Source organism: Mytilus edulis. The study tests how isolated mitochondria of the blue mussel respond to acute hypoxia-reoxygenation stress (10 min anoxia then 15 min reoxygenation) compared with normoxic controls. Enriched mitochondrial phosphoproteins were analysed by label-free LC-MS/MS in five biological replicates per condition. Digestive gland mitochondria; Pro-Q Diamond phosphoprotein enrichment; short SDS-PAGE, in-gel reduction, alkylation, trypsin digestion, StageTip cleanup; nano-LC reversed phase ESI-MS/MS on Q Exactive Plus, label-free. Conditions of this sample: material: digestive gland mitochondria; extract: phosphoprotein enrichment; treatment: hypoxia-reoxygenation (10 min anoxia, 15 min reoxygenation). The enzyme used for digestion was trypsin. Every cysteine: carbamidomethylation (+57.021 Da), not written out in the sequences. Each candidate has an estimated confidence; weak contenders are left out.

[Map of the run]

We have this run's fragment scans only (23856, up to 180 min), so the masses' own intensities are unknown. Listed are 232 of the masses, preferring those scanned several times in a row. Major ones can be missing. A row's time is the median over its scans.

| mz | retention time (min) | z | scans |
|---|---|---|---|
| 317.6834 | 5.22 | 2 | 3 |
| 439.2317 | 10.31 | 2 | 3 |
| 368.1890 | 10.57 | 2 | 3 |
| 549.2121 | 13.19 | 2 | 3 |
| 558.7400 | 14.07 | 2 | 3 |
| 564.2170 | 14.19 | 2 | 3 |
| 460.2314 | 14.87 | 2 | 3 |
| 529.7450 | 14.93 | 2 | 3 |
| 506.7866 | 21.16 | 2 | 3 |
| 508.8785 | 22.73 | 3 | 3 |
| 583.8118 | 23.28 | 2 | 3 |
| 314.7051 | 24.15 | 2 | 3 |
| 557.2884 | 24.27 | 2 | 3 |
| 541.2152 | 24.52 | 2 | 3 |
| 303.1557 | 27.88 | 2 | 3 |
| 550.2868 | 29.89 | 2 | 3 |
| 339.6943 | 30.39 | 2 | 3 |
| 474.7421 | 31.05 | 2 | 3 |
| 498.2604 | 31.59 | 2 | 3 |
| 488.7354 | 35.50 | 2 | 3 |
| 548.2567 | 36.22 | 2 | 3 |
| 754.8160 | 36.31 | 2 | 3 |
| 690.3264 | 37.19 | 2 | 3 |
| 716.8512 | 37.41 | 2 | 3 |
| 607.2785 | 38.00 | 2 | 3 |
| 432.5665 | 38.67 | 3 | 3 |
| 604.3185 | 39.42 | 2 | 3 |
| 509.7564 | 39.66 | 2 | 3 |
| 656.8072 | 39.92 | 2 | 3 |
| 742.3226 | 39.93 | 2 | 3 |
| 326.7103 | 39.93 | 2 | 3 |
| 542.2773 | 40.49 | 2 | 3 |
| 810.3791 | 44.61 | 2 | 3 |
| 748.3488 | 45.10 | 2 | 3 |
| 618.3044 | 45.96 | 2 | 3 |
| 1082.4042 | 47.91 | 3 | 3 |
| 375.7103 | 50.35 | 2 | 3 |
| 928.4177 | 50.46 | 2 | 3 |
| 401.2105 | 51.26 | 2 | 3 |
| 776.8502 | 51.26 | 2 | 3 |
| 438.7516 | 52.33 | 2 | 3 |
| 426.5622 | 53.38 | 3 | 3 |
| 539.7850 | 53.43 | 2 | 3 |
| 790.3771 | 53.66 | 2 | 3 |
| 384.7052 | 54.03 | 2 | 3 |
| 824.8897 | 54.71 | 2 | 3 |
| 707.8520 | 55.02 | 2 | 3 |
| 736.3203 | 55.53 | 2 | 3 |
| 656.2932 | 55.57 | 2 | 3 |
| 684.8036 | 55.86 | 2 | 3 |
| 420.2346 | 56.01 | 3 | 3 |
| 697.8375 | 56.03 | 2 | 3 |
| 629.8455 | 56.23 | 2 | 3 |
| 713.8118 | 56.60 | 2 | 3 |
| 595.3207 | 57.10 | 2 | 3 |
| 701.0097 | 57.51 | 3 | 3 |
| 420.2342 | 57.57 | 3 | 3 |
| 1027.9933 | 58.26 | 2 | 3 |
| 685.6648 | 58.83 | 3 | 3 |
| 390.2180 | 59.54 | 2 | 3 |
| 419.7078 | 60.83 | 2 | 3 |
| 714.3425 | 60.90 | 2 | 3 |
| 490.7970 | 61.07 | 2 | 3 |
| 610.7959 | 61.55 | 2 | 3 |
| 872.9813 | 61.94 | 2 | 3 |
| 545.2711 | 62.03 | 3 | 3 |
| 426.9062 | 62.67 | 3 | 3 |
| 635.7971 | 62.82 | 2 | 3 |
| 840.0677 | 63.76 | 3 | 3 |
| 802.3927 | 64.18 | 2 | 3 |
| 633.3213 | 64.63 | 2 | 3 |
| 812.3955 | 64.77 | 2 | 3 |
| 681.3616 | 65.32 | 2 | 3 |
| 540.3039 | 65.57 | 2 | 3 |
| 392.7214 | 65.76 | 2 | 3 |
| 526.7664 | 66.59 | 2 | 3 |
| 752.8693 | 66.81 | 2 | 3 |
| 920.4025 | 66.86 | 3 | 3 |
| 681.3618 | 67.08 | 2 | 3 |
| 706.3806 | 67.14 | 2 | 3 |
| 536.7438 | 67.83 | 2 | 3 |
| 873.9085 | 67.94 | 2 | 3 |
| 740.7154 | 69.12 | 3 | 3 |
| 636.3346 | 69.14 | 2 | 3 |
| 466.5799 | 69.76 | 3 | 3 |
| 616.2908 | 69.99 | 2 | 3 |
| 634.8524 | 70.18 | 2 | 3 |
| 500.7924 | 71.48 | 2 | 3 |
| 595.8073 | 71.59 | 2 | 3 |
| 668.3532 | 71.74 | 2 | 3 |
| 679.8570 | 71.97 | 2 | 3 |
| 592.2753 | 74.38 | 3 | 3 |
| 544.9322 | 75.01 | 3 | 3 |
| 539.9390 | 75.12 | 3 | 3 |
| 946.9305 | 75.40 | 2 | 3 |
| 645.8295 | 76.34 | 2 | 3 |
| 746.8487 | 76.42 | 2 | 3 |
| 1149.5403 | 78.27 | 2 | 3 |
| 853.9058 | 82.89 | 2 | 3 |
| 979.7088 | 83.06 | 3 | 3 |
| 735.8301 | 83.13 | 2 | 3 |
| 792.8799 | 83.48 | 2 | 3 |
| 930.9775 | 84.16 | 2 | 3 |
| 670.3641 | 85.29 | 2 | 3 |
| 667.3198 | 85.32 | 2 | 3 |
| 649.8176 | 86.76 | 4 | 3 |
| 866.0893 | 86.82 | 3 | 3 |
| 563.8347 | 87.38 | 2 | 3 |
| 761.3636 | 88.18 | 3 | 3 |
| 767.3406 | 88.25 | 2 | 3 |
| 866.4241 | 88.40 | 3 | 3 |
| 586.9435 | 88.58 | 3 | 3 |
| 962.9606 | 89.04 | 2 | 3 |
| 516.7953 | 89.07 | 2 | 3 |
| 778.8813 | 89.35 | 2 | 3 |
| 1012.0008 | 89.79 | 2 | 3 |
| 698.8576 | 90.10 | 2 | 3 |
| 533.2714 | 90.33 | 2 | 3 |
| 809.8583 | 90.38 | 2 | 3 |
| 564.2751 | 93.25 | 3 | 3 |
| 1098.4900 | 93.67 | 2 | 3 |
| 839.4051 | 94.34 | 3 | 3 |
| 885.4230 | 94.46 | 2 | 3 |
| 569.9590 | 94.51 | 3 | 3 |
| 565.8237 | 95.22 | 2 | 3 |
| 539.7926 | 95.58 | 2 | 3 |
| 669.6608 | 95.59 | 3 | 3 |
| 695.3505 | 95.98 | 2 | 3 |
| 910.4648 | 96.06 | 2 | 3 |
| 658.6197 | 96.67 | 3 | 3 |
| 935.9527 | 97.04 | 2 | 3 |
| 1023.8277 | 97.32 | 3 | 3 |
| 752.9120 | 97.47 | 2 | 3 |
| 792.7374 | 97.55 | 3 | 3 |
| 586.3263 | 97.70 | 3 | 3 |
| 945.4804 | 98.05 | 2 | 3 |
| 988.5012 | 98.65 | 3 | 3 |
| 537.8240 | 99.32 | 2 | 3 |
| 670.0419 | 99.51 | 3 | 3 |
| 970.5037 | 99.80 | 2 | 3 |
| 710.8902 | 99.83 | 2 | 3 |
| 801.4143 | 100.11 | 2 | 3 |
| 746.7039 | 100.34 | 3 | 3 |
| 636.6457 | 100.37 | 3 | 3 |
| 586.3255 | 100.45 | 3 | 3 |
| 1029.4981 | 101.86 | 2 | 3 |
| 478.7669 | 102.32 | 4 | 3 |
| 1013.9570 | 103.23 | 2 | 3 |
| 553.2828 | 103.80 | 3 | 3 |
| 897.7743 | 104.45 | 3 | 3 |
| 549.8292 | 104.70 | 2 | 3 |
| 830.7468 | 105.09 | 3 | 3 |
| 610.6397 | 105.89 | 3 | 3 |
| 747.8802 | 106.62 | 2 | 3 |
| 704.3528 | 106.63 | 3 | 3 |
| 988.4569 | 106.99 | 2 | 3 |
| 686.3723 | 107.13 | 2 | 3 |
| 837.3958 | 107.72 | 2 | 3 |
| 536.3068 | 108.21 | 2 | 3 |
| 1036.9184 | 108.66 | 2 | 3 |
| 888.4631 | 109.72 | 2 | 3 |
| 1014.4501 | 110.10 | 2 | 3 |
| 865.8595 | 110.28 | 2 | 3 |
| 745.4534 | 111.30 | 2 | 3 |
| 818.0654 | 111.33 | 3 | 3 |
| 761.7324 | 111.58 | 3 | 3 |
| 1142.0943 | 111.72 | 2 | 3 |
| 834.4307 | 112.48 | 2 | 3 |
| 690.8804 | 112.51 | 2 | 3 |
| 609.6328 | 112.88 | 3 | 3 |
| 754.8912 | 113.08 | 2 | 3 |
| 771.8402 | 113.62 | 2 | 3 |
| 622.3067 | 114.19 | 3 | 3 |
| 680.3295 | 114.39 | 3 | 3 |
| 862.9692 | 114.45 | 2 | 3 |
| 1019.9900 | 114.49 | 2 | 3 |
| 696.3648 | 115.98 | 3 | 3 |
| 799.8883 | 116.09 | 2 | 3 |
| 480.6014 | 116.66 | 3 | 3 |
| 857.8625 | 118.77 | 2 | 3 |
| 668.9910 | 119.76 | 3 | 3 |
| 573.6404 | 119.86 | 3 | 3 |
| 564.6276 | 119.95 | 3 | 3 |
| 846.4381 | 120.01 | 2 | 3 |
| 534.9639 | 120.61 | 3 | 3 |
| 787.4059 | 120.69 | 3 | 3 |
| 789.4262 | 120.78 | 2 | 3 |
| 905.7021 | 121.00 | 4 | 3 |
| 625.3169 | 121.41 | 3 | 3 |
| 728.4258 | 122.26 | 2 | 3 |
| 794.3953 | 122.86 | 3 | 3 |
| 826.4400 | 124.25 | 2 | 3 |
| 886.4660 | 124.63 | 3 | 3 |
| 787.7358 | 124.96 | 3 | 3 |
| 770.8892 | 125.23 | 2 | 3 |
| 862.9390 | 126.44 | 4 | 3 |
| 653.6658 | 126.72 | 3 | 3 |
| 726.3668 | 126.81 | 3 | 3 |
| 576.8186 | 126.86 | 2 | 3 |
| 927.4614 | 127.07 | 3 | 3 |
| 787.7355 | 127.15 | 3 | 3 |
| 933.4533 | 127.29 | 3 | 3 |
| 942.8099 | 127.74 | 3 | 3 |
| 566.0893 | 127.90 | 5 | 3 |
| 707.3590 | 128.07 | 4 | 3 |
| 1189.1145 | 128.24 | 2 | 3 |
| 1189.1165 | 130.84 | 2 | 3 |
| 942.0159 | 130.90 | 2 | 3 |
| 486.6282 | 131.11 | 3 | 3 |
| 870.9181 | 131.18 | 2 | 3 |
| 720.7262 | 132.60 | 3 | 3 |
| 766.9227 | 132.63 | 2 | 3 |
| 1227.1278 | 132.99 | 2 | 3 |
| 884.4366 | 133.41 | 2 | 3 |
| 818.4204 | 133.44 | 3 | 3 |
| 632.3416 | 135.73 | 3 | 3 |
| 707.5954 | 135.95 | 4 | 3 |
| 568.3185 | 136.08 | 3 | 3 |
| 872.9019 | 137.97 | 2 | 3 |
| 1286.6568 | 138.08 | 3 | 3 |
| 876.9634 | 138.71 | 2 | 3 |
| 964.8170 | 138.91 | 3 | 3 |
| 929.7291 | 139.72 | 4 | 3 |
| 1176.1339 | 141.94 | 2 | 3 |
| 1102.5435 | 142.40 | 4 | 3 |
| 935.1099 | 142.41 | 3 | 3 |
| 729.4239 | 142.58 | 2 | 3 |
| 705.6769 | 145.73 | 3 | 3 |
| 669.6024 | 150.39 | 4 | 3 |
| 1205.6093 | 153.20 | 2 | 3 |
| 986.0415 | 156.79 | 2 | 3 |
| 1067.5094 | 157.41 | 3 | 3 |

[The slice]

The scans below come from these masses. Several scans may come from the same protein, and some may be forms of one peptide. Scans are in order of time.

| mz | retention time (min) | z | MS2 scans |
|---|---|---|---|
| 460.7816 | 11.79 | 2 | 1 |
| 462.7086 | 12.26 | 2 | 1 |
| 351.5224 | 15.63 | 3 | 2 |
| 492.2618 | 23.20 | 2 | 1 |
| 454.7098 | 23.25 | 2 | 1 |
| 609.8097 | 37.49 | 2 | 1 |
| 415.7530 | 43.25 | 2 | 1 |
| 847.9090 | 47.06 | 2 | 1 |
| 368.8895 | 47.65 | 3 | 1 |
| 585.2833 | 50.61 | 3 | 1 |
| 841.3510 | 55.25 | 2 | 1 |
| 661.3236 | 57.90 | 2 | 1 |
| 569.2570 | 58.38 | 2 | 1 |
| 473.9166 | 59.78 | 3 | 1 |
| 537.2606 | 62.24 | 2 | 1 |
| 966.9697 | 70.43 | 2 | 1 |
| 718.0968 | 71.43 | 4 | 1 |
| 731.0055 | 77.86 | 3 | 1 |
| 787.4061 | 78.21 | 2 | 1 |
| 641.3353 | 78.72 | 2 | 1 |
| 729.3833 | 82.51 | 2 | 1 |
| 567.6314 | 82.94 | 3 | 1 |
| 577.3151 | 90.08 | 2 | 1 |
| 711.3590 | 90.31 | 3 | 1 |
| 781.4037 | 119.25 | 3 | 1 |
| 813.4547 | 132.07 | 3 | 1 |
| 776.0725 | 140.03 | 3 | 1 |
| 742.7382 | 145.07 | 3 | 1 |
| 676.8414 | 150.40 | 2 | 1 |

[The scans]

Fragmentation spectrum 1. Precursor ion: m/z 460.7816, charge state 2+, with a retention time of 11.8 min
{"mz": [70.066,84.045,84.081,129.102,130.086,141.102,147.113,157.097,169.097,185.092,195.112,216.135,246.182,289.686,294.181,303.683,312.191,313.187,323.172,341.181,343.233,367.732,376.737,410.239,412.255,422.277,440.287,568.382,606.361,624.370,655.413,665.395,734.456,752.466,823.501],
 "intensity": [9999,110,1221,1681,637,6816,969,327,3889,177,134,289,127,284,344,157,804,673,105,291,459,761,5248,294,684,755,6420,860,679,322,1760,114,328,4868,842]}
Candidates:
1. PAPSKPPVK: 0.99
Protein: Microtubule-associated protein futsch,Electromotor neuron-associated protein 2 (MEDL_48354, A0A8S3TQ29)
Fragment assignments: [(70.066, "immonium P"), (84.081, "immonium K-NH3"), (129.102, "y1-H2O"), (130.086, "y1-NH3"), (141.102, "a2"), (147.113, "y1"), (157.097, "PS-CO internal"), (169.097, "b2"), (185.092, "PS internal"), (195.112, "PP internal"), (216.135, "SK internal"), (246.182, "y2"), (294.181, "PPV internal"), (313.187, "PSK internal"), (343.233, "y3"), (367.732, "y7-H2O++"), (376.737, "y7++"), (410.239, "PSKP internal"), (412.255, "y8++"), (422.277, "y4-H2O"), (440.287, "y4"), (568.382, "y5"), (606.361, "PSKPPV internal"), (655.413, "y6"), (734.456, "y7-H2O"), (752.466, "y7"), (823.501, "y8")]

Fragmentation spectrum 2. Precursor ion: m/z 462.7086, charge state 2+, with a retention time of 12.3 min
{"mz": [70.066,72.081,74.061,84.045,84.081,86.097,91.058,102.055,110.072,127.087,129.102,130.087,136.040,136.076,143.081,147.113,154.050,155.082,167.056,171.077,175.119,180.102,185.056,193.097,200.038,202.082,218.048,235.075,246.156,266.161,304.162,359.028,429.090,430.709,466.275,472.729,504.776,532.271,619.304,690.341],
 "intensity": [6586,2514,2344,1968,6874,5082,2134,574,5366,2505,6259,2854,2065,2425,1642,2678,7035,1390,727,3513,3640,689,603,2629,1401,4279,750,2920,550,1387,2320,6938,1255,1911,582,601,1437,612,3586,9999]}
Candidates:
1. SM(+15.99)ASVEER: 0.99
Protein: MRPS30 (MEDL_32520, A0A8S3SB90)
Fragment assignments: [(72.081, "immonium V"), (84.045, "immonium E-H2O"), (102.055, "immonium E"), (171.077, "b2-CH4SO"), (175.119, "y1"), (235.075, "b2"), (304.162, "y2"), (430.709, "p-CH4SO++"), (532.271, "y4"), (619.304, "y5"), (690.341, "y6")]

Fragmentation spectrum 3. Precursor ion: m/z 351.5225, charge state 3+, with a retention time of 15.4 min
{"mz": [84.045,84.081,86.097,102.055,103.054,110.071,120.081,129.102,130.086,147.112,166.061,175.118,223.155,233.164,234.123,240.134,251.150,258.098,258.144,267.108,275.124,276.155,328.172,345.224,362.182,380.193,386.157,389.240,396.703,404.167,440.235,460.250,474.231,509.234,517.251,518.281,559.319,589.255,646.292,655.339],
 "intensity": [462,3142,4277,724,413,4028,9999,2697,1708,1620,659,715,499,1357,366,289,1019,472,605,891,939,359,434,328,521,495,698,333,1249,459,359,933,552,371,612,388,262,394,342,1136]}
Candidates:
1. FIHHEIEK: 0.99
Protein: Heavy metal-binding protein HIP (P83425)
Fragment assignments: [(84.045, "immonium E-H2O"), (84.081, "immonium K-NH3"), (86.097, "immonium L/I"), (102.055, "immonium E"), (110.071, "immonium H"), (120.081, "immonium F"), (129.102, "y1-H2O"), (130.086, "y1-NH3"), (147.112, "y1"), (223.155, "IH-CO internal"), (233.164, "a2"), (251.150, "IH internal"), (258.144, "y2-H2O"), (267.108, "HE internal"), (275.124, "HH internal"), (276.155, "y2"), (328.172, "y5++"), (362.182, "HEI-H2O internal"), (380.193, "HEI internal"), (386.157, "HHE-H2O internal"), (389.240, "y3"), (396.703, "y6++"), (404.167, "HHE internal"), (509.234, "HEIE internal"), (517.251, "IHHE internal"), (518.281, "y4"), (655.339, "y5")]

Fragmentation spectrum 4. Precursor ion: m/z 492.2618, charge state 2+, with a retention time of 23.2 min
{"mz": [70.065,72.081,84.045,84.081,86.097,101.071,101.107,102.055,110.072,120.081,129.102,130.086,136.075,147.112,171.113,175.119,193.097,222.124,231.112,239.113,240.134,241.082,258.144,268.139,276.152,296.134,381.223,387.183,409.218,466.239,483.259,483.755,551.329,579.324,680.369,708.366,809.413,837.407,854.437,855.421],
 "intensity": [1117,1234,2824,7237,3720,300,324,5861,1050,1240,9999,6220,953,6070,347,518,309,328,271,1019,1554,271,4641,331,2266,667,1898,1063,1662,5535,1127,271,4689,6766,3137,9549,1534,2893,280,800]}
Candidates: no peptide assigned

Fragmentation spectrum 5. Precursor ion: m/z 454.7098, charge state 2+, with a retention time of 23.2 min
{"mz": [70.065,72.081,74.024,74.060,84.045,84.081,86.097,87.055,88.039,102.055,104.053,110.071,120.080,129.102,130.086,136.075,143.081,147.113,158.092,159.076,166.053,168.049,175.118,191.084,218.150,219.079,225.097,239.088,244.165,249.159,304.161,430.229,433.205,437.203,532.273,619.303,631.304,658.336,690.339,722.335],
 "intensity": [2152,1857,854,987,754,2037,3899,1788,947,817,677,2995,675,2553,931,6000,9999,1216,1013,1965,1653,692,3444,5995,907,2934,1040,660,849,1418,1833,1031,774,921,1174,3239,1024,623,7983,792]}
Compared with scan 2, this peptide measures about 16.00 Da lighter. Recurring here: that scan's y1, y2, y4, y5 and y6. Shifted by that mass: that scan's b2 to 219.079.
Candidates:
1. SMASVEER: 0.99
Protein: MRPS30 (MEDL_32520, A0A8S3SB90)
Fragment assignments: [(72.081, "immonium V"), (84.045, "immonium E-H2O"), (102.055, "immonium E"), (104.053, "immonium M"), (158.092, "y1-NH3"), (175.118, "y1"), (191.084, "a2"), (219.079, "b2"), (304.161, "y2"), (433.205, "y3"), (532.273, "y4"), (619.303, "y5"), (690.339, "y6")]

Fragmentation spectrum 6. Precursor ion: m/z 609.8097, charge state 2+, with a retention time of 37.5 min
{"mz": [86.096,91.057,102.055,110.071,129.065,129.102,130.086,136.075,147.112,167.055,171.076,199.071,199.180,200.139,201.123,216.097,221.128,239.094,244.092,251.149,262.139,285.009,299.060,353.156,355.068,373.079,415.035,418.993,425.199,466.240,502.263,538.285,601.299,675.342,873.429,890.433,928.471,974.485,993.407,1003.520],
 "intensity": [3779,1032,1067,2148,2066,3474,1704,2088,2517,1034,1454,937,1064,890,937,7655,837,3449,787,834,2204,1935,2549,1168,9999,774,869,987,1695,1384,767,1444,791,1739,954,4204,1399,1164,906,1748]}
Candidates:
1. TNLSQHLYDK: 0.99
Protein: ABCD3 (MEDL_44810, A0A8S3TEX9)
Fragment assignments: [(86.096, "immonium L/I"), (110.071, "immonium H"), (129.102, "y1-H2O"), (130.086, "y1-NH3"), (136.075, "immonium Y"), (147.112, "y1"), (199.071, "b2-NH3"), (201.123, "LS internal"), (216.097, "b2"), (251.149, "HL internal"), (262.139, "y2"), (353.156, "SQH internal"), (425.199, "y3"), (466.240, "LSQH internal"), (502.263, "y8++"), (538.285, "y4"), (601.299, "p-NH3++"), (675.342, "y5"), (890.433, "y7"), (1003.520, "y8")]

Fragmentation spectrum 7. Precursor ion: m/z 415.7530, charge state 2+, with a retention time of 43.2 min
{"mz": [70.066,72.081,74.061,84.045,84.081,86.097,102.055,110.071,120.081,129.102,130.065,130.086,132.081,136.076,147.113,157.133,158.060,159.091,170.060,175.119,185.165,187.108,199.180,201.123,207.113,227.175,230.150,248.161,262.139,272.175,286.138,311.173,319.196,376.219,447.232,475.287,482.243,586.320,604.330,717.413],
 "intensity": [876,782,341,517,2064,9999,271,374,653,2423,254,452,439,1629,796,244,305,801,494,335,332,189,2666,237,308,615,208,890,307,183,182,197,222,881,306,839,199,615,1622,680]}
Candidates:
1. LLEVGATK: 0.99
Protein: HNRNPUL1 (MEDL_64913, A0A8S3V861)
Fragment assignments: [(72.081, "immonium V"), (74.061, "immonium T"), (84.045, "immonium E-H2O"), (84.081, "immonium K-NH3"), (86.097, "immonium L/I"), (102.055, "immonium E"), (129.102, "y1-H2O"), (130.086, "y1-NH3"), (147.113, "y1"), (199.180, "a2"), (227.175, "b2"), (230.150, "y2-H2O"), (248.161, "y2"), (286.138, "EVG internal"), (319.196, "y3"), (376.219, "y4"), (475.287, "y5"), (586.320, "y6-H2O"), (604.330, "y6"), (717.413, "y7")]

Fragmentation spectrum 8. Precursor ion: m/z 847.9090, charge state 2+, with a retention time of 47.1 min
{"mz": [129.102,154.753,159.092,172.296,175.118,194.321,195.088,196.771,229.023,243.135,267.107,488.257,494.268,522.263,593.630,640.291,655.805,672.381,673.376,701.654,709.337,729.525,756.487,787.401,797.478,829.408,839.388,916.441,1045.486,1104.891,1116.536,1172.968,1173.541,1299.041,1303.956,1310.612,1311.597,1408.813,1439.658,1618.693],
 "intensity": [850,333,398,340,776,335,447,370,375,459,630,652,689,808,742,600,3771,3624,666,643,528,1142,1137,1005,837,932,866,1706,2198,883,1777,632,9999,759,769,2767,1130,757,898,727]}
Candidates:
1. AAIEHGAEEDAINQAR: 0.99
Protein: NBEA (MEDL_22140, A0A8S3RH47)
Fragment assignments: [(175.118, "y1"), (195.088, "HG internal"), (243.135, "IE internal"), (267.107, "EH internal"), (488.257, "y4"), (494.268, "a5"), (522.263, "b5"), (655.805, "y12++"), (672.381, "y6"), (787.401, "y7"), (839.388, "p-NH3++"), (916.441, "y8"), (1045.486, "y9"), (1116.536, "y10"), (1173.541, "y11"), (1310.612, "y12"), (1439.658, "y13")]

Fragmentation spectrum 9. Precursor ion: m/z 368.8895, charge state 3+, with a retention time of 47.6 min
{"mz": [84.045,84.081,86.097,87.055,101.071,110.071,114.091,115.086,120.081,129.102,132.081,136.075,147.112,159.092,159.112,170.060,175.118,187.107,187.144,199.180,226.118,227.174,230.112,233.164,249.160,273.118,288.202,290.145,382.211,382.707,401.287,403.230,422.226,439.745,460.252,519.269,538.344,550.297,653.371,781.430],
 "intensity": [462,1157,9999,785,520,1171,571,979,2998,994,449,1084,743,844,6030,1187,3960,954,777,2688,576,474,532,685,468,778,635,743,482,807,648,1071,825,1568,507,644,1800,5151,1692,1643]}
Candidates:
1. IIPQDHIIR: 0.99
Protein: ABCD3 (MEDL_44810, A0A8S3TEX9)
Fragment assignments: [(84.045, "immonium Q-NH3"), (86.097, "immonium L/I"), (101.071, "immonium Q"), (110.071, "immonium H"), (175.118, "y1"), (199.180, "a2"), (226.118, "PQ internal"), (227.174, "b2"), (288.202, "y2"), (382.211, "y6-H2O++"), (382.707, "y6-NH3++"), (401.287, "y3"), (439.745, "y7++"), (538.344, "y4"), (653.371, "y5"), (781.430, "y6")]

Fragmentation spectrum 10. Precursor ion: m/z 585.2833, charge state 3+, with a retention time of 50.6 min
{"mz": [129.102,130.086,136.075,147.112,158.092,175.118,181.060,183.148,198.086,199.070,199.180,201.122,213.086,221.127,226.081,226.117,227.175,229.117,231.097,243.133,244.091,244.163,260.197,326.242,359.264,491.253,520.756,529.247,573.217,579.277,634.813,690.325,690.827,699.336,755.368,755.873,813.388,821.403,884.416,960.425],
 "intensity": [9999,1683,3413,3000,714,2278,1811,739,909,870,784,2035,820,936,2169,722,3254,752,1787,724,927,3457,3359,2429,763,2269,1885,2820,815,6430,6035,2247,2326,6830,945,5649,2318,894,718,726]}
Candidates:
1. QDIEVERETYQTSR: 0.99
Protein: RUN and FYVE domain-containing protein 2,Protein RUFY3,RUN and FYVE domain-containing protein 1 (MEDL_25204, A0A8S3RRM0)
Fragment assignments: [(136.075, "immonium Y"), (158.092, "y1-NH3"), (175.118, "y1"), (201.122, "DI-CO internal"), (213.086, "ET-H2O internal"), (226.081, "b2-H2O"), (229.117, "DI internal"), (231.097, "ET internal"), (243.133, "IE internal"), (244.091, "b2"), (491.253, "y4"), (520.756, "y8++"), (579.277, "p-H2O+++"), (634.813, "y10++"), (690.325, "y11-H2O++"), (690.827, "y11-NH3++"), (699.336, "y11++"), (755.368, "y6"), (755.873, "y12++"), (813.388, "y13++"), (884.416, "y7")]

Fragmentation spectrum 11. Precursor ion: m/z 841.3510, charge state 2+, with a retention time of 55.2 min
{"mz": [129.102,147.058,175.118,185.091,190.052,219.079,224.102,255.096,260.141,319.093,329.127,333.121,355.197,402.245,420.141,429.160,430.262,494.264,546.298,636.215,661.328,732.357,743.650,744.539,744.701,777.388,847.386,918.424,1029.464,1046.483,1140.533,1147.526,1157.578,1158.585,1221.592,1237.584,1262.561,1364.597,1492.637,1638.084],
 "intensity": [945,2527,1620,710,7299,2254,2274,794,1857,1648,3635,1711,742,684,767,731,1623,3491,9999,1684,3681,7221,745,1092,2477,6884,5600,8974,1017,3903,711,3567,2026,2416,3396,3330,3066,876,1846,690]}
Candidates:
1. (+42.01)-M(+15.99)ETDTQADADGSNLR: 0.99
Protein: Microtubule-associated protein futsch,Electromotor neuron-associated protein 2 (MEDL_48354, A0A8S3TQ29)
Fragment assignments: [(175.118, "y1"), (190.052, "b1"), (255.096, "b2-CH4SO"), (319.093, "b2"), (402.245, "y3"), (420.141, "b3"), (546.298, "y5"), (636.215, "b5"), (661.328, "y6"), (732.357, "y7"), (847.386, "y8"), (918.424, "y9"), (1029.464, "y10-NH3"), (1046.483, "y10"), (1147.526, "y11"), (1262.561, "y12"), (1492.637, "y14")]

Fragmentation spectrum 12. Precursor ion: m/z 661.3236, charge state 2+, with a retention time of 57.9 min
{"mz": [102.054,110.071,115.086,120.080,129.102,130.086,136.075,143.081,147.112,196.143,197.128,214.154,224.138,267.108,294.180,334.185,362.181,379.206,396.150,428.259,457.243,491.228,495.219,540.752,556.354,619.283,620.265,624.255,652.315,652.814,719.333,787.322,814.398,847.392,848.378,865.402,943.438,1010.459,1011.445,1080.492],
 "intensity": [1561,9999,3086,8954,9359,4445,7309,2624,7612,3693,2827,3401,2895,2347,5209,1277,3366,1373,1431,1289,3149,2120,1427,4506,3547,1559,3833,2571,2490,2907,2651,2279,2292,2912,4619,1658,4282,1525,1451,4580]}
Candidates:
1. QLHEEVEYFK: 0.99
Protein: Heavy metal-binding protein HIP (P83425)
Fragment assignments: [(102.054, "immonium E"), (110.071, "immonium H"), (120.080, "immonium F"), (129.102, "y1-H2O"), (130.086, "y1-NH3"), (136.075, "immonium Y"), (147.112, "y1"), (214.154, "a2"), (224.138, "b2-H2O"), (267.108, "HE internal"), (294.180, "y2"), (362.181, "b3-NH3"), (379.206, "b3"), (396.150, "HEE internal"), (457.243, "y3"), (491.228, "b4-NH3"), (495.219, "HEEV internal"), (540.752, "y8++"), (619.283, "b5-H2O"), (620.265, "b5-NH3"), (652.315, "p-H2O++"), (652.814, "p-NH3++"), (719.333, "b6-NH3"), (814.398, "y6"), (847.392, "b7-H2O"), (848.378, "b7-NH3"), (865.402, "b7"), (943.438, "y7"), (1010.459, "b8-H2O"), (1011.445, "b8-NH3"), (1080.492, "y8")]

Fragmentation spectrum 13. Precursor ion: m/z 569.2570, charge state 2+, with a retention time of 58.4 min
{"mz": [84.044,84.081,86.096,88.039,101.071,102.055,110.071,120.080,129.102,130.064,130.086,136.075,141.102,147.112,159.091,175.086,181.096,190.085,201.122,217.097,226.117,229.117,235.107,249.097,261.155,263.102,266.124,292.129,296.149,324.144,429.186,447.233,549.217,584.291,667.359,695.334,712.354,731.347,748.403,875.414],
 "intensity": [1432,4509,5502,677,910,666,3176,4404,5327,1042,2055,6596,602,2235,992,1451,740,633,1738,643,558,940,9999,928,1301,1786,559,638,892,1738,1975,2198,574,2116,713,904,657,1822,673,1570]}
Candidates:
1. DFYQHWNK: 0.99
Protein: Microtubule-associated protein futsch,Electromotor neuron-associated protein 2 (MEDL_48354, A0A8S3TQ29)
Fragment assignments: [(84.044, "immonium Q-NH3"), (84.081, "immonium K-NH3"), (88.039, "a1"), (101.071, "immonium Q"), (110.071, "immonium H"), (120.080, "immonium F"), (129.102, "y1-H2O"), (130.086, "y1-NH3"), (136.075, "immonium Y"), (147.112, "y1"), (159.091, "immonium W"), (235.107, "a2"), (261.155, "y2"), (263.102, "b2"), (266.124, "QH internal"), (292.129, "YQ internal"), (296.149, "HW-CO internal"), (324.144, "HW internal"), (429.186, "YQH internal"), (447.233, "y3"), (584.291, "y4"), (712.354, "y5"), (875.414, "y6")]

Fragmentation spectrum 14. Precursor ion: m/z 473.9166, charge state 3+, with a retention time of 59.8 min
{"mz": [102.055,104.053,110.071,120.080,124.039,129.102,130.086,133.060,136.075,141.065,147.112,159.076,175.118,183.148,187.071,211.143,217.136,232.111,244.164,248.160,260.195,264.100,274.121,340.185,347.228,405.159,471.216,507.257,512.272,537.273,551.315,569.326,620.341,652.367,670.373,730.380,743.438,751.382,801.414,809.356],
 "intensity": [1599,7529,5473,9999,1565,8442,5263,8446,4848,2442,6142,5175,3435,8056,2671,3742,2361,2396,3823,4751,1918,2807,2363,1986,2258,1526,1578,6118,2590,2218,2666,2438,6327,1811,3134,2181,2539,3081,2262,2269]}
Candidates:
1. DAPIVGHHDAFLK: 0.90
Protein: Heavy metal-binding protein HIP (P83425)
Fragment assignments: [(110.071, "immonium H"), (120.080, "immonium F"), (129.102, "y1-H2O"), (130.086, "y1-NH3"), (147.112, "y1"), (159.076, "a2"), (187.071, "b2"), (260.195, "y2"), (512.272, "y9++"), (730.380, "y6")]

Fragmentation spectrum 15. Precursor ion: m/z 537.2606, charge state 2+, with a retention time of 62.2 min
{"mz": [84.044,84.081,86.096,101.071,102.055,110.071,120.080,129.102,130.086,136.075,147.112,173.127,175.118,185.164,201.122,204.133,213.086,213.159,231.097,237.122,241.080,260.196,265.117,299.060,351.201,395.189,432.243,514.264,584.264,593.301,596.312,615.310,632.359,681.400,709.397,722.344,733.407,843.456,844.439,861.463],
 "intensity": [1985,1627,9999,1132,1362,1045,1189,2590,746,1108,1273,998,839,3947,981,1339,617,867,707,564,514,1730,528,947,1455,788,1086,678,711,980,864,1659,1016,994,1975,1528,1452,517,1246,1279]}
Candidates:
1. EETVTYFGK: 0.99
Protein: Essential for reactive oxygen species protein (MEDL_54999, A0A8S3UAG5)
Fragment assignments: [(84.044, "immonium E-H2O"), (84.081, "immonium K-NH3"), (102.055, "a1"), (120.080, "immonium F"), (129.102, "y1-H2O"), (130.086, "y1-NH3"), (136.075, "immonium Y"), (147.112, "y1"), (204.133, "y2"), (231.097, "a2"), (241.080, "b2-H2O"), (351.201, "y3"), (514.264, "y4"), (615.310, "y5")]

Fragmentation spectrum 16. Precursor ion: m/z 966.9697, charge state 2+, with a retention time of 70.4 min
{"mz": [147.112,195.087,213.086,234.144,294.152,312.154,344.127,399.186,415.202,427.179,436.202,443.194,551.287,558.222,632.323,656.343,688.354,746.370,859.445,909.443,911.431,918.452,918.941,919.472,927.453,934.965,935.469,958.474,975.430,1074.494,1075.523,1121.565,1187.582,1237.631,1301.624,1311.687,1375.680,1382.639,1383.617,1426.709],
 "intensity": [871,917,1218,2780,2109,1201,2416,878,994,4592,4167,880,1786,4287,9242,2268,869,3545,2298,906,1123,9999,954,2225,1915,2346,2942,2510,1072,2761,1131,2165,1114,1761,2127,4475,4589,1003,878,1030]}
Candidates:
1. VGHGSLNM(+15.99)YVLNPVSDSK: 0.90
Protein: Microtubule-associated protein futsch,Electromotor neuron-associated protein 2 (MEDL_48354, A0A8S3TQ29)
Fragment assignments: [(147.112, "y1"), (195.087, "GH internal"), (234.144, "y2"), (294.152, "b3"), (399.186, "PVSD internal"), (436.202, "y4"), (551.287, "b6"), (632.323, "y6"), (746.370, "y7"), (859.445, "y8"), (911.431, "b9-CH4SO"), (958.474, "p-NH3++"), (975.430, "b9"), (1074.494, "b10"), (1121.565, "y10"), (1187.582, "b11"), (1237.631, "b12-CH4SO"), (1301.624, "b12"), (1382.639, "y12")]

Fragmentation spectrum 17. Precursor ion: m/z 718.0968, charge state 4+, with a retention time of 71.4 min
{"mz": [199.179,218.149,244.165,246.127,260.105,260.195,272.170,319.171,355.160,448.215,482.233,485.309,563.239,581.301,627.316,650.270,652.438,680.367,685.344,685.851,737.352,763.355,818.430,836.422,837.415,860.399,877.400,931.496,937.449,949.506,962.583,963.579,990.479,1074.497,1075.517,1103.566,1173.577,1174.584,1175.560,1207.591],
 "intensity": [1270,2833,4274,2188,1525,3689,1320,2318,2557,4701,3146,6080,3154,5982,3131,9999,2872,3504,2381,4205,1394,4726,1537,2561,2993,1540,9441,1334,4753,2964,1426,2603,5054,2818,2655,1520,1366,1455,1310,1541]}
Candidates:
1. VSHSAVVNGQADKEPSLCINLSDEGSR: 0.90
Protein: Microtubule-associated protein futsch,Electromotor neuron-associated protein 2 (MEDL_48354, A0A8S3TQ29)
Fragment assignments: [(319.171, "y3"), (448.215, "y4"), (482.233, "b5"), (563.239, "y5"), (581.301, "b6"), (650.270, "y6"), (680.367, "b7"), (763.355, "y7"), (877.400, "y8"), (990.479, "y9")]

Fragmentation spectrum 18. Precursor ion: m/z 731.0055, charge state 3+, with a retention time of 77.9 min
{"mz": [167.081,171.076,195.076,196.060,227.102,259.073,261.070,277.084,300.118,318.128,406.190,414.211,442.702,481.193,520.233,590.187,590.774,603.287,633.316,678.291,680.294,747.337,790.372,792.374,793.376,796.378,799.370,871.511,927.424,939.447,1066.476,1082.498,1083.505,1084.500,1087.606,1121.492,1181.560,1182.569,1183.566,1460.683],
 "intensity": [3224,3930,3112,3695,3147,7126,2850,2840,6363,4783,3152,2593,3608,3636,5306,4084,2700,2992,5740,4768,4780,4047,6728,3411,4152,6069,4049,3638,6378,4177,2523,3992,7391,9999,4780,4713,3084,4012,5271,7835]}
Candidates:
1. STEYIHPEIGHMYLNGSDK: 0.99
Protein: Microtubule-associated protein futsch,Electromotor neuron-associated protein 2 (MEDL_48354, A0A8S3TQ29)
Fragment assignments: [(171.076, "b2-H2O"), (300.118, "b3-H2O"), (318.128, "b3"), (406.190, "y4"), (414.211, "YIH internal"), (481.193, "b4"), (520.233, "y5"), (633.316, "y6"), (790.372, "y14-H2O++"), (796.378, "y7"), (799.370, "y14++"), (927.424, "y8"), (1121.492, "y10"), (1460.683, "y13")]

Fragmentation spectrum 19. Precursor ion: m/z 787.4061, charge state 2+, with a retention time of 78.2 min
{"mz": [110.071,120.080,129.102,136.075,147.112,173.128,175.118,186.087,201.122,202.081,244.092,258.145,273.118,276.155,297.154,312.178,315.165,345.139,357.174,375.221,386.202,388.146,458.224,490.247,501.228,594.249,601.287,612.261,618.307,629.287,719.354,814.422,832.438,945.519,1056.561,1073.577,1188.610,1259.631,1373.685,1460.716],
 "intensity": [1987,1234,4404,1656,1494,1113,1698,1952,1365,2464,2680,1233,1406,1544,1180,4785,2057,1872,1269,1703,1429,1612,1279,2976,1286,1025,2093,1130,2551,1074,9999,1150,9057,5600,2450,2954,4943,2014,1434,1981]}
Candidates:
1. ISNADQLLTQDVEK: 0.99
Protein: ABCD3 (MEDL_44810, A0A8S3TEX9)
Fragment assignments: [(129.102, "y1-H2O"), (147.112, "y1"), (173.128, "a2"), (186.087, "NA internal"), (201.122, "b2"), (202.081, "SN internal"), (244.092, "DQ internal"), (258.145, "y2-H2O"), (273.118, "SNA internal"), (276.155, "y2"), (297.154, "b3-H2O"), (315.165, "b3"), (345.139, "TQD internal"), (357.174, "DQL internal"), (375.221, "y3"), (386.202, "b4"), (388.146, "SNAD internal"), (458.224, "LTQD internal"), (490.247, "y4"), (501.228, "b5"), (601.287, "a6"), (612.261, "b6-NH3"), (618.307, "y5"), (629.287, "b6"), (719.354, "y6"), (814.422, "y7-H2O"), (832.438, "y7"), (945.519, "y8"), (1056.561, "y9-NH3"), (1073.577, "y9"), (1188.610, "y10"), (1259.631, "y11"), (1373.685, "y12"), (1460.716, "y13")]

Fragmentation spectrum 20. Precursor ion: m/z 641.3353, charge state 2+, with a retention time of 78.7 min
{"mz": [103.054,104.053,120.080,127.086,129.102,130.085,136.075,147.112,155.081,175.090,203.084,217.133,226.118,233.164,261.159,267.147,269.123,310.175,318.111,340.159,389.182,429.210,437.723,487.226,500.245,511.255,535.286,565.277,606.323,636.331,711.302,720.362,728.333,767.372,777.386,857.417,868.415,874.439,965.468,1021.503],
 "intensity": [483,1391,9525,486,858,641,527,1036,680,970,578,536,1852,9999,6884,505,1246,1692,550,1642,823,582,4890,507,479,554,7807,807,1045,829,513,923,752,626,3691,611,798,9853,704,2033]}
Candidates:
1. IFFPGNAPQYK: 0.99
Protein: Microtubule-associated protein futsch,Electromotor neuron-associated protein 2 (MEDL_48354, A0A8S3TQ29)
Fragment assignments: [(120.080, "immonium F"), (127.086, "PG-CO internal"), (129.102, "y1-H2O"), (130.085, "y1-NH3"), (136.075, "immonium Y"), (147.112, "y1"), (155.081, "PG internal"), (226.118, "PQ internal"), (233.164, "a2"), (261.159, "b2"), (269.123, "PGN internal"), (310.175, "y2"), (340.159, "PGNA internal"), (389.182, "PQY internal"), (429.210, "y8-NH3++"), (437.723, "y8++"), (511.255, "y9++"), (535.286, "y4"), (606.323, "y5"), (720.362, "y6"), (777.386, "y7"), (857.417, "y8-NH3"), (874.439, "y8"), (1021.503, "y9")]

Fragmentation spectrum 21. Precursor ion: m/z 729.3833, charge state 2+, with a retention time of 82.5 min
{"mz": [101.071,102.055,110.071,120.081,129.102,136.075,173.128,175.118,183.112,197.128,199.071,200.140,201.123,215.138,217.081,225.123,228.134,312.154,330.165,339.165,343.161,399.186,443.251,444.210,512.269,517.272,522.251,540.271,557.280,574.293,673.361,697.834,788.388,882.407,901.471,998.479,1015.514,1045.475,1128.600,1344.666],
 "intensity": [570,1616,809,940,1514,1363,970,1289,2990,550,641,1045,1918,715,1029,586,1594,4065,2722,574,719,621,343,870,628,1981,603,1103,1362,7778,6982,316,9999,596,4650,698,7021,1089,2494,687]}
Candidates:
1. LSELNIDVGPSASR: 0.99
Protein: Microtubule-associated protein futsch,Electromotor neuron-associated protein 2 (MEDL_48354, A0A8S3TQ29)
Fragment assignments: [(102.055, "immonium E"), (173.128, "a2"), (175.118, "y1"), (183.112, "b2-H2O"), (199.071, "SE-H2O internal"), (200.140, "LN-CO internal"), (201.123, "b2"), (217.081, "SE internal"), (228.134, "LN internal"), (312.154, "b3-H2O"), (330.165, "b3"), (343.161, "NID internal"), (443.251, "b4"), (444.210, "SELN internal"), (517.272, "y5"), (574.293, "y6"), (673.361, "y7"), (788.388, "y8"), (901.471, "y9"), (998.479, "y10-NH3"), (1015.514, "y10"), (1128.600, "y11"), (1344.666, "y13")]

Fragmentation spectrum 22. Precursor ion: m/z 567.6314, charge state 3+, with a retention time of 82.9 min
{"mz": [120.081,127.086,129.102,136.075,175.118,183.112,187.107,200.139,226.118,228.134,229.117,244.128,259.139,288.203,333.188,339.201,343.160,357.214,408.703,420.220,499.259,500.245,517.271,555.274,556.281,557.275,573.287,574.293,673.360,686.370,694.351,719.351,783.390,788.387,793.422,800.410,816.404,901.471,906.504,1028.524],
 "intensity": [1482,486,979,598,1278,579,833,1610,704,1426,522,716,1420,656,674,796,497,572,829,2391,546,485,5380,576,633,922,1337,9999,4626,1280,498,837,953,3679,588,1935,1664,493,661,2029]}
Compared with scan 21, the neutral mass is about 243.12 Da heavier. Shared peaks include that scan's y1, y5, y6, y7, y8 and y9. Moved by the same mass: that scan's b3 to 573.287 (b5 here), b4 to 686.370 (b6 here).
Candidates:
1. DKLSELNIDVGPSASR: 0.99
Protein: Microtubule-associated protein futsch,Electromotor neuron-associated protein 2 (MEDL_48354, A0A8S3TQ29)
Fragment assignments: [(175.118, "y1"), (200.139, "LN-CO internal"), (226.118, "b2-H2O"), (228.134, "LN internal"), (229.117, "ID internal"), (244.128, "b2"), (259.139, "y5++"), (333.188, "y3"), (339.201, "b3-H2O"), (343.160, "NID internal"), (357.214, "b3"), (420.220, "y4"), (499.259, "y5-H2O"), (500.245, "y5-NH3"), (517.271, "y5"), (555.274, "b5-H2O"), (556.281, "y6-H2O"), (573.287, "b5"), (574.293, "y6"), (673.360, "y7"), (686.370, "b6"), (783.390, "b7-NH3"), (788.387, "y8"), (793.422, "y15++"), (800.410, "b7"), (901.471, "y9"), (1028.524, "b9")]

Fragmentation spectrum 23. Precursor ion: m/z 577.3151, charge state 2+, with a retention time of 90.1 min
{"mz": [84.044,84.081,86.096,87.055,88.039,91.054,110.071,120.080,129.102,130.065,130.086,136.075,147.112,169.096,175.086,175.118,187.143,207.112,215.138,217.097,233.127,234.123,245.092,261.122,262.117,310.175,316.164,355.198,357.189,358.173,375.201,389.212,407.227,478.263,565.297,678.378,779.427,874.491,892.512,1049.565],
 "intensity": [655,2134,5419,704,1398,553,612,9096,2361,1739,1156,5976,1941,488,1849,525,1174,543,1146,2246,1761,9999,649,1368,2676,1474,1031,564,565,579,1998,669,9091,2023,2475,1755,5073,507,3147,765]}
Candidates:
1. NFLTLSAPYK: 0.99
Protein: Microtubule-associated protein futsch,Electromotor neuron-associated protein 2 (MEDL_48354, A0A8S3TQ29)
Fragment assignments: [(84.081, "immonium K-NH3"), (86.096, "immonium L/I"), (87.055, "a1"), (120.080, "immonium F"), (129.102, "y1-H2O"), (130.086, "y1-NH3"), (136.075, "immonium Y"), (147.112, "y1"), (169.096, "AP internal"), (187.143, "LT-CO internal"), (215.138, "LT internal"), (233.127, "PY-CO internal"), (234.123, "a2"), (245.092, "b2-NH3"), (261.122, "PY internal"), (262.117, "b2"), (310.175, "y2"), (357.189, "b3-H2O"), (358.173, "b3-NH3"), (375.201, "b3"), (407.227, "y3"), (478.263, "y4"), (565.297, "y5"), (678.378, "y6"), (779.427, "y7"), (874.491, "y8-H2O"), (892.512, "y8")]

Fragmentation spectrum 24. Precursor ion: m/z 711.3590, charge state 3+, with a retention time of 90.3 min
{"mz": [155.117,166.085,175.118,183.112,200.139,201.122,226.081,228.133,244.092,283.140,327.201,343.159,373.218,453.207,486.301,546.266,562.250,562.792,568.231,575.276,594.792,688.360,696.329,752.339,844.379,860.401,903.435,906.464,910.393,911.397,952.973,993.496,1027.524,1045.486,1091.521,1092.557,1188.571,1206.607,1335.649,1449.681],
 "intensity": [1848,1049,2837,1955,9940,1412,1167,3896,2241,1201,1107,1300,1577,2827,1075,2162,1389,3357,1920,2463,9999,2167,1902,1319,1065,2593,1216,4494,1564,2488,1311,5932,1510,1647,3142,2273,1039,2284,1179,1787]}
Candidates:
1. NIVENLNENVSPIKDYDR: 0.99
Protein: NBEA (MEDL_22140, A0A8S3RH47)
Fragment assignments: [(175.118, "y1"), (200.139, "a2"), (226.081, "EN-H2O internal"), (228.133, "b2"), (244.092, "EN internal"), (327.201, "b3"), (343.159, "VEN internal"), (453.207, "y3"), (568.231, "y4"), (696.329, "y5"), (903.435, "y15++"), (906.464, "y7"), (952.973, "y16++"), (993.496, "y8"), (1092.557, "y9"), (1206.607, "y10"), (1335.649, "y11"), (1449.681, "y12")]

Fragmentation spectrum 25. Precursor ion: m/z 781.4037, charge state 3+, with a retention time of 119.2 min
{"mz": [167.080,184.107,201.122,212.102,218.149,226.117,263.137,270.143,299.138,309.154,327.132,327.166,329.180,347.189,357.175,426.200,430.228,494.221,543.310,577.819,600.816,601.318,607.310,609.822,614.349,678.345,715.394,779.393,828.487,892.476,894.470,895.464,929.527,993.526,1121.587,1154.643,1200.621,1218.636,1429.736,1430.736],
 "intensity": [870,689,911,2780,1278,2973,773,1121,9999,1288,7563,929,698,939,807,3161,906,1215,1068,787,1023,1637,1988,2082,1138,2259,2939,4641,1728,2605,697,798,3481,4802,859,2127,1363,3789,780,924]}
Candidates:
1. YYVLSSLSPNPQTLTALM(+15.99)EAK: 0.99
Protein: Microtubule-associated protein futsch,Electromotor neuron-associated protein 2 (MEDL_48354, A0A8S3TQ29)
Fragment assignments: [(184.107, "PN-CO internal"), (201.122, "y2-NH3"), (212.102, "PN internal"), (218.149, "y2"), (226.117, "PQ internal"), (263.137, "YV internal"), (299.138, "a2"), (309.154, "PNP internal"), (327.132, "b2"), (327.166, "PQT internal"), (329.180, "y3-H2O"), (347.189, "y3"), (426.200, "b3"), (430.228, "y4-CH4SO"), (494.221, "y4"), (543.310, "y5-CH4SO"), (577.819, "y11-CH4SO++"), (600.816, "y11-H2O++"), (607.310, "y5"), (609.822, "y11++"), (614.349, "y6-CH4SO"), (678.345, "y6"), (715.394, "y7-CH4SO"), (779.393, "y7"), (892.476, "y8"), (929.527, "y9-CH4SO"), (993.526, "y9"), (1121.587, "y10"), (1154.643, "y11-CH4SO"), (1200.621, "y11-H2O"), (1218.636, "y11"), (1429.736, "y13"), (1430.736, "y13 isotope")]

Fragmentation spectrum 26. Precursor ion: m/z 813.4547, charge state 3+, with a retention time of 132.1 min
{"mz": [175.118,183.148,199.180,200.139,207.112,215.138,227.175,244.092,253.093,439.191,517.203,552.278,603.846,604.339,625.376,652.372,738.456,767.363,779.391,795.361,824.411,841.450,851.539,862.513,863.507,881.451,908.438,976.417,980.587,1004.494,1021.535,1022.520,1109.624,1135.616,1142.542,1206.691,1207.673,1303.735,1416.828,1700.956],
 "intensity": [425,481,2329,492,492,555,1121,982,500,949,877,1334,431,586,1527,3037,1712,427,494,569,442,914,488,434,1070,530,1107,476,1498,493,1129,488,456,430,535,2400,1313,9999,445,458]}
Candidates:
1. LLENLSVDHLPPEEIITHVLR picked at isotope +1: 0.95
Protein: HNRNPUL1 (MEDL_64913, A0A8S3V861)
Fragment assignments: [(175.118, "y1"), (199.180, "a2"), (215.138, "IT internal"), (227.175, "b2"), (244.092, "EN internal"), (253.093, "DH internal"), (439.191, "SVDH internal"), (603.846, "y10++"), (625.376, "y5"), (652.372, "y11++"), (738.456, "y6"), (841.450, "b15-H2O++"), (851.539, "y7"), (980.587, "y8"), (1004.494, "b9-NH3"), (1021.535, "b9"), (1109.624, "y9"), (1206.691, "y10"), (1303.735, "y11"), (1416.828, "y12")]

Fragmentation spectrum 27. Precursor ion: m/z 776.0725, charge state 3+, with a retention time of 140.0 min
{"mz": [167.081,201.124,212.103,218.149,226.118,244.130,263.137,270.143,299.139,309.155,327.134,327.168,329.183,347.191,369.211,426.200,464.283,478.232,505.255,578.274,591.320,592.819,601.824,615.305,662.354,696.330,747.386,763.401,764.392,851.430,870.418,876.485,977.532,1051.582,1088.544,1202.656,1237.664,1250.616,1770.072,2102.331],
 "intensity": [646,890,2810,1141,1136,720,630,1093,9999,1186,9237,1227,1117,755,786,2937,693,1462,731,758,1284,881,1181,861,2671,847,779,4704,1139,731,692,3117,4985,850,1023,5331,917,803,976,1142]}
Compared with scan 25, this peptide measures about 15.99 Da lighter. The peaks in common include scan 25's b2, b3, y2 and y3. Moved by the same mass: scan 25's y4 to 478.232, y5 to 591.320, y6 to 662.354, y7 to 763.401, y8 to 876.485.
Candidates:
1. YYVLSSLSPNPQTLTALMEAK: 0.99
Protein: Microtubule-associated protein futsch,Electromotor neuron-associated protein 2 (MEDL_48354, A0A8S3TQ29)
Fragment assignments: [(201.124, "y2-NH3"), (212.103, "PN internal"), (218.149, "y2"), (226.118, "PQ internal"), (263.137, "YV internal"), (299.139, "a2"), (309.155, "PNP internal"), (327.134, "b2"), (327.168, "PQT internal"), (329.183, "y3-H2O"), (347.191, "y3"), (426.200, "b3"), (478.232, "y4"), (591.320, "y5"), (592.819, "y11-H2O++"), (601.824, "y11++"), (662.354, "y6"), (763.401, "y7"), (876.485, "y8"), (977.532, "y9")]

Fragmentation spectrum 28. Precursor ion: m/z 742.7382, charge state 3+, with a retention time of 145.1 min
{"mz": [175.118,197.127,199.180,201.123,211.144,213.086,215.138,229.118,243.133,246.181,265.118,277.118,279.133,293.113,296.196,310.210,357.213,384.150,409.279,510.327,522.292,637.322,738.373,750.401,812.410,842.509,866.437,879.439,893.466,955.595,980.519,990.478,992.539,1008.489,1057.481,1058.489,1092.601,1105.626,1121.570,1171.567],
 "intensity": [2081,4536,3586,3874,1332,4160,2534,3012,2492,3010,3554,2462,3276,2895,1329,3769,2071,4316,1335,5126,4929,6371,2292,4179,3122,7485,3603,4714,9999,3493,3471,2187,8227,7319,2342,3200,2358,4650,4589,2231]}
Candidates:
1. VPLVTPNGDVLIEELDFEVK: 0.99
Protein: ABCD3 (MEDL_44810, A0A8S3TEX9)
Fragment assignments: [(197.127, "b2"), (201.123, "VT internal"), (211.144, "PL internal"), (215.138, "IE-CO internal"), (229.118, "LD internal"), (243.133, "IE internal"), (246.181, "y2"), (277.118, "FE internal"), (310.210, "b3"), (357.213, "y3-H2O"), (384.150, "PNGD internal"), (409.279, "b4"), (510.327, "b5"), (522.292, "y4"), (637.322, "y5"), (750.401, "y6"), (879.439, "y7"), (893.466, "b9"), (990.478, "y8-H2O"), (992.539, "b10"), (1008.489, "y8"), (1105.626, "b11"), (1121.570, "y9")]

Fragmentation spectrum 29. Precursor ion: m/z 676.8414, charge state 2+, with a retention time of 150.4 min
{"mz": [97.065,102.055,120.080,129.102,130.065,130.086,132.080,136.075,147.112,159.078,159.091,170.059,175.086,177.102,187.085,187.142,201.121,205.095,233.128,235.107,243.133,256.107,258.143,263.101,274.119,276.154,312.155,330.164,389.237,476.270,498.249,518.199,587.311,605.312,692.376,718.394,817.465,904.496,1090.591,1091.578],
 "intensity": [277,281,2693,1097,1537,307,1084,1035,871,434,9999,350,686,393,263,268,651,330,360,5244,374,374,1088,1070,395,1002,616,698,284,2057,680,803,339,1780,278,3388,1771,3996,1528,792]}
Candidates:
1. DFWSVLESIEK: 0.99
Protein: RUN and FYVE domain-containing protein 2,Protein RUFY3,RUN and FYVE domain-containing protein 1 (MEDL_25204, A0A8S3RRM0)
Fragment assignments: [(102.055, "immonium E"), (120.080, "immonium F"), (129.102, "y1-H2O"), (130.086, "y1-NH3"), (147.112, "y1"), (159.091, "immonium W"), (201.121, "SI internal"), (235.107, "a2"), (243.133, "LE internal"), (256.107, "WS-H2O internal"), (258.143, "y2-H2O"), (263.101, "b2"), (274.119, "WS internal"), (276.154, "y2"), (312.155, "LES-H2O internal"), (330.164, "LES internal"), (389.237, "y3"), (476.270, "y4"), (518.199, "b4-H2O"), (605.312, "y5"), (718.394, "y6"), (817.465, "y7"), (904.496, "y8")]

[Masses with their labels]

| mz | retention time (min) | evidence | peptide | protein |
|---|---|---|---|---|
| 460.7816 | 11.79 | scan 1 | PAPSKPPVK | Microtubule-associated protein futsch,Electromotor neuron-associated protein 2 (A0A8S3TQ29) |
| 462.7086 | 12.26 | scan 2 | SM(+15.99)ASVEER | MRPS30 (A0A8S3SB90) |
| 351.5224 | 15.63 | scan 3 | FIHHEIEK | Heavy metal-binding protein HIP (P83425) |
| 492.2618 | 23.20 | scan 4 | unknown | - |
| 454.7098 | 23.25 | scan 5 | SMASVEER | MRPS30 (A0A8S3SB90) |
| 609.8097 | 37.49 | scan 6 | TNLSQHLYDK | ABCD3 (A0A8S3TEX9) |
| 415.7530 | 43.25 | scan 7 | LLEVGATK | HNRNPUL1 (A0A8S3V861) |
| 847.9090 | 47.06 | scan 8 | AAIEHGAEEDAINQAR | NBEA (A0A8S3RH47) |
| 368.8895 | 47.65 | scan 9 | IIPQDHIIR | ABCD3 (A0A8S3TEX9) |
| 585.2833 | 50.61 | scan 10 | QDIEVERETYQTSR | RUN and FYVE domain-containing protein 2,Protein RUFY3,RUN and FYVE domain-containing protein 1 (A0A8S3RRM0) |
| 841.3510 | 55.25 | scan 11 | (+42.01)-M(+15.99)ETDTQADADGSNLR | Microtubule-associated protein futsch,Electromotor neuron-associated protein 2 (A0A8S3TQ29) |
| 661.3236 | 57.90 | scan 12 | QLHEEVEYFK | Heavy metal-binding protein HIP (P83425) |
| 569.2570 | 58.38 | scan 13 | DFYQHWNK | Microtubule-associated protein futsch,Electromotor neuron-associated protein 2 (A0A8S3TQ29) |
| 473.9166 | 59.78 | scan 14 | DAPIVGHHDAFLK | Heavy metal-binding protein HIP (P83425) |
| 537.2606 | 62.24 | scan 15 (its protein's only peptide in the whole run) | EETVTYFGK | Essential for reactive oxygen species protein (A0A8S3UAG5) (rests on one peptide) |
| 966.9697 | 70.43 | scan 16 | VGHGSLNM(+15.99)YVLNPVSDSK | Microtubule-associated protein futsch,Electromotor neuron-associated protein 2 (A0A8S3TQ29) |
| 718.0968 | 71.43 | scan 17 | VSHSAVVNGQADKEPSLCINLSDEGSR | Microtubule-associated protein futsch,Electromotor neuron-associated protein 2 (A0A8S3TQ29) |
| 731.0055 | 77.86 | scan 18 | STEYIHPEIGHMYLNGSDK | Microtubule-associated protein futsch,Electromotor neuron-associated protein 2 (A0A8S3TQ29) |
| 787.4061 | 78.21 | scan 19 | ISNADQLLTQDVEK | ABCD3 (A0A8S3TEX9) |
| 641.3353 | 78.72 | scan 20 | IFFPGNAPQYK | Microtubule-associated protein futsch,Electromotor neuron-associated protein 2 (A0A8S3TQ29) |
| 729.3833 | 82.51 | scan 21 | LSELNIDVGPSASR | Microtubule-associated protein futsch,Electromotor neuron-associated protein 2 (A0A8S3TQ29) |
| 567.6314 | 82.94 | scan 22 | DKLSELNIDVGPSASR | Microtubule-associated protein futsch,Electromotor neuron-associated protein 2 (A0A8S3TQ29) |
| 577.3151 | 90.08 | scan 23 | NFLTLSAPYK | Microtubule-associated protein futsch,Electromotor neuron-associated protein 2 (A0A8S3TQ29) |
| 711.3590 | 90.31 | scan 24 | NIVENLNENVSPIKDYDR | NBEA (A0A8S3RH47) |
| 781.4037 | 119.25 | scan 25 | YYVLSSLSPNPQTLTALM(+15.99)EAK | Microtubule-associated protein futsch,Electromotor neuron-associated protein 2 (A0A8S3TQ29) |
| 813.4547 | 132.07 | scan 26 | LLENLSVDHLPPEEIITHVLR picked at isotope +1 | HNRNPUL1 (A0A8S3V861) |
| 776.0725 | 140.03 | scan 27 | YYVLSSLSPNPQTLTALMEAK | Microtubule-associated protein futsch,Electromotor neuron-associated protein 2 (A0A8S3TQ29) |
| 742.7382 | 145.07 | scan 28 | VPLVTPNGDVLIEELDFEVK | ABCD3 (A0A8S3TEX9) |
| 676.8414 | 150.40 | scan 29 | DFWSVLESIEK | RUN and FYVE domain-containing protein 2,Protein RUFY3,RUN and FYVE domain-containing protein 1 (A0A8S3RRM0) |

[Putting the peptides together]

- Scans 1, 11, 13, 16, 17, 18, 20, 21, 22, 23, 25 and 27: 11 peptides of Microtubule-associated protein futsch,Electromotor neuron-associated protein 2 (MEDL_48354, A0A8S3TQ29). These scans cover residues 2-16, 106-115, 306-351, 384-401, 405-412, 449-459, 500-508, 1329-1349 and 1379-1394 of its 1413 residues.
- Scans 3, 12 and 14: 3 peptides of Heavy metal-binding protein HIP (P83425). These scans cover residues 13-25, 40-47 and 72-81 of its 213 residues.
- Scans 6, 9, 19 and 28: 4 peptides of ABCD3 (MEDL_44810, A0A8S3TEX9). These scans cover residues 15-24, 41-54, 473-481 and 485-504 of its 533 residues.
- Scans 7 and 26: 2 peptides of HNRNPUL1 (MEDL_64913, A0A8S3V861). These scans cover residues 672-692 and 901-908 of its 1231 residues.
- Scans 8 and 24: 2 peptides of NBEA (MEDL_22140, A0A8S3RH47). These scans cover residues 1215-1232 and 1721-1736 of its 1861 residues.
- Scans 10 and 29: 2 peptides of RUN and FYVE domain-containing protein 2,Protein RUFY3,RUN and FYVE domain-containing protein 1 (MEDL_25204, A0A8S3RRM0). These scans cover residues 100-110 and 274-287 of its 480 residues.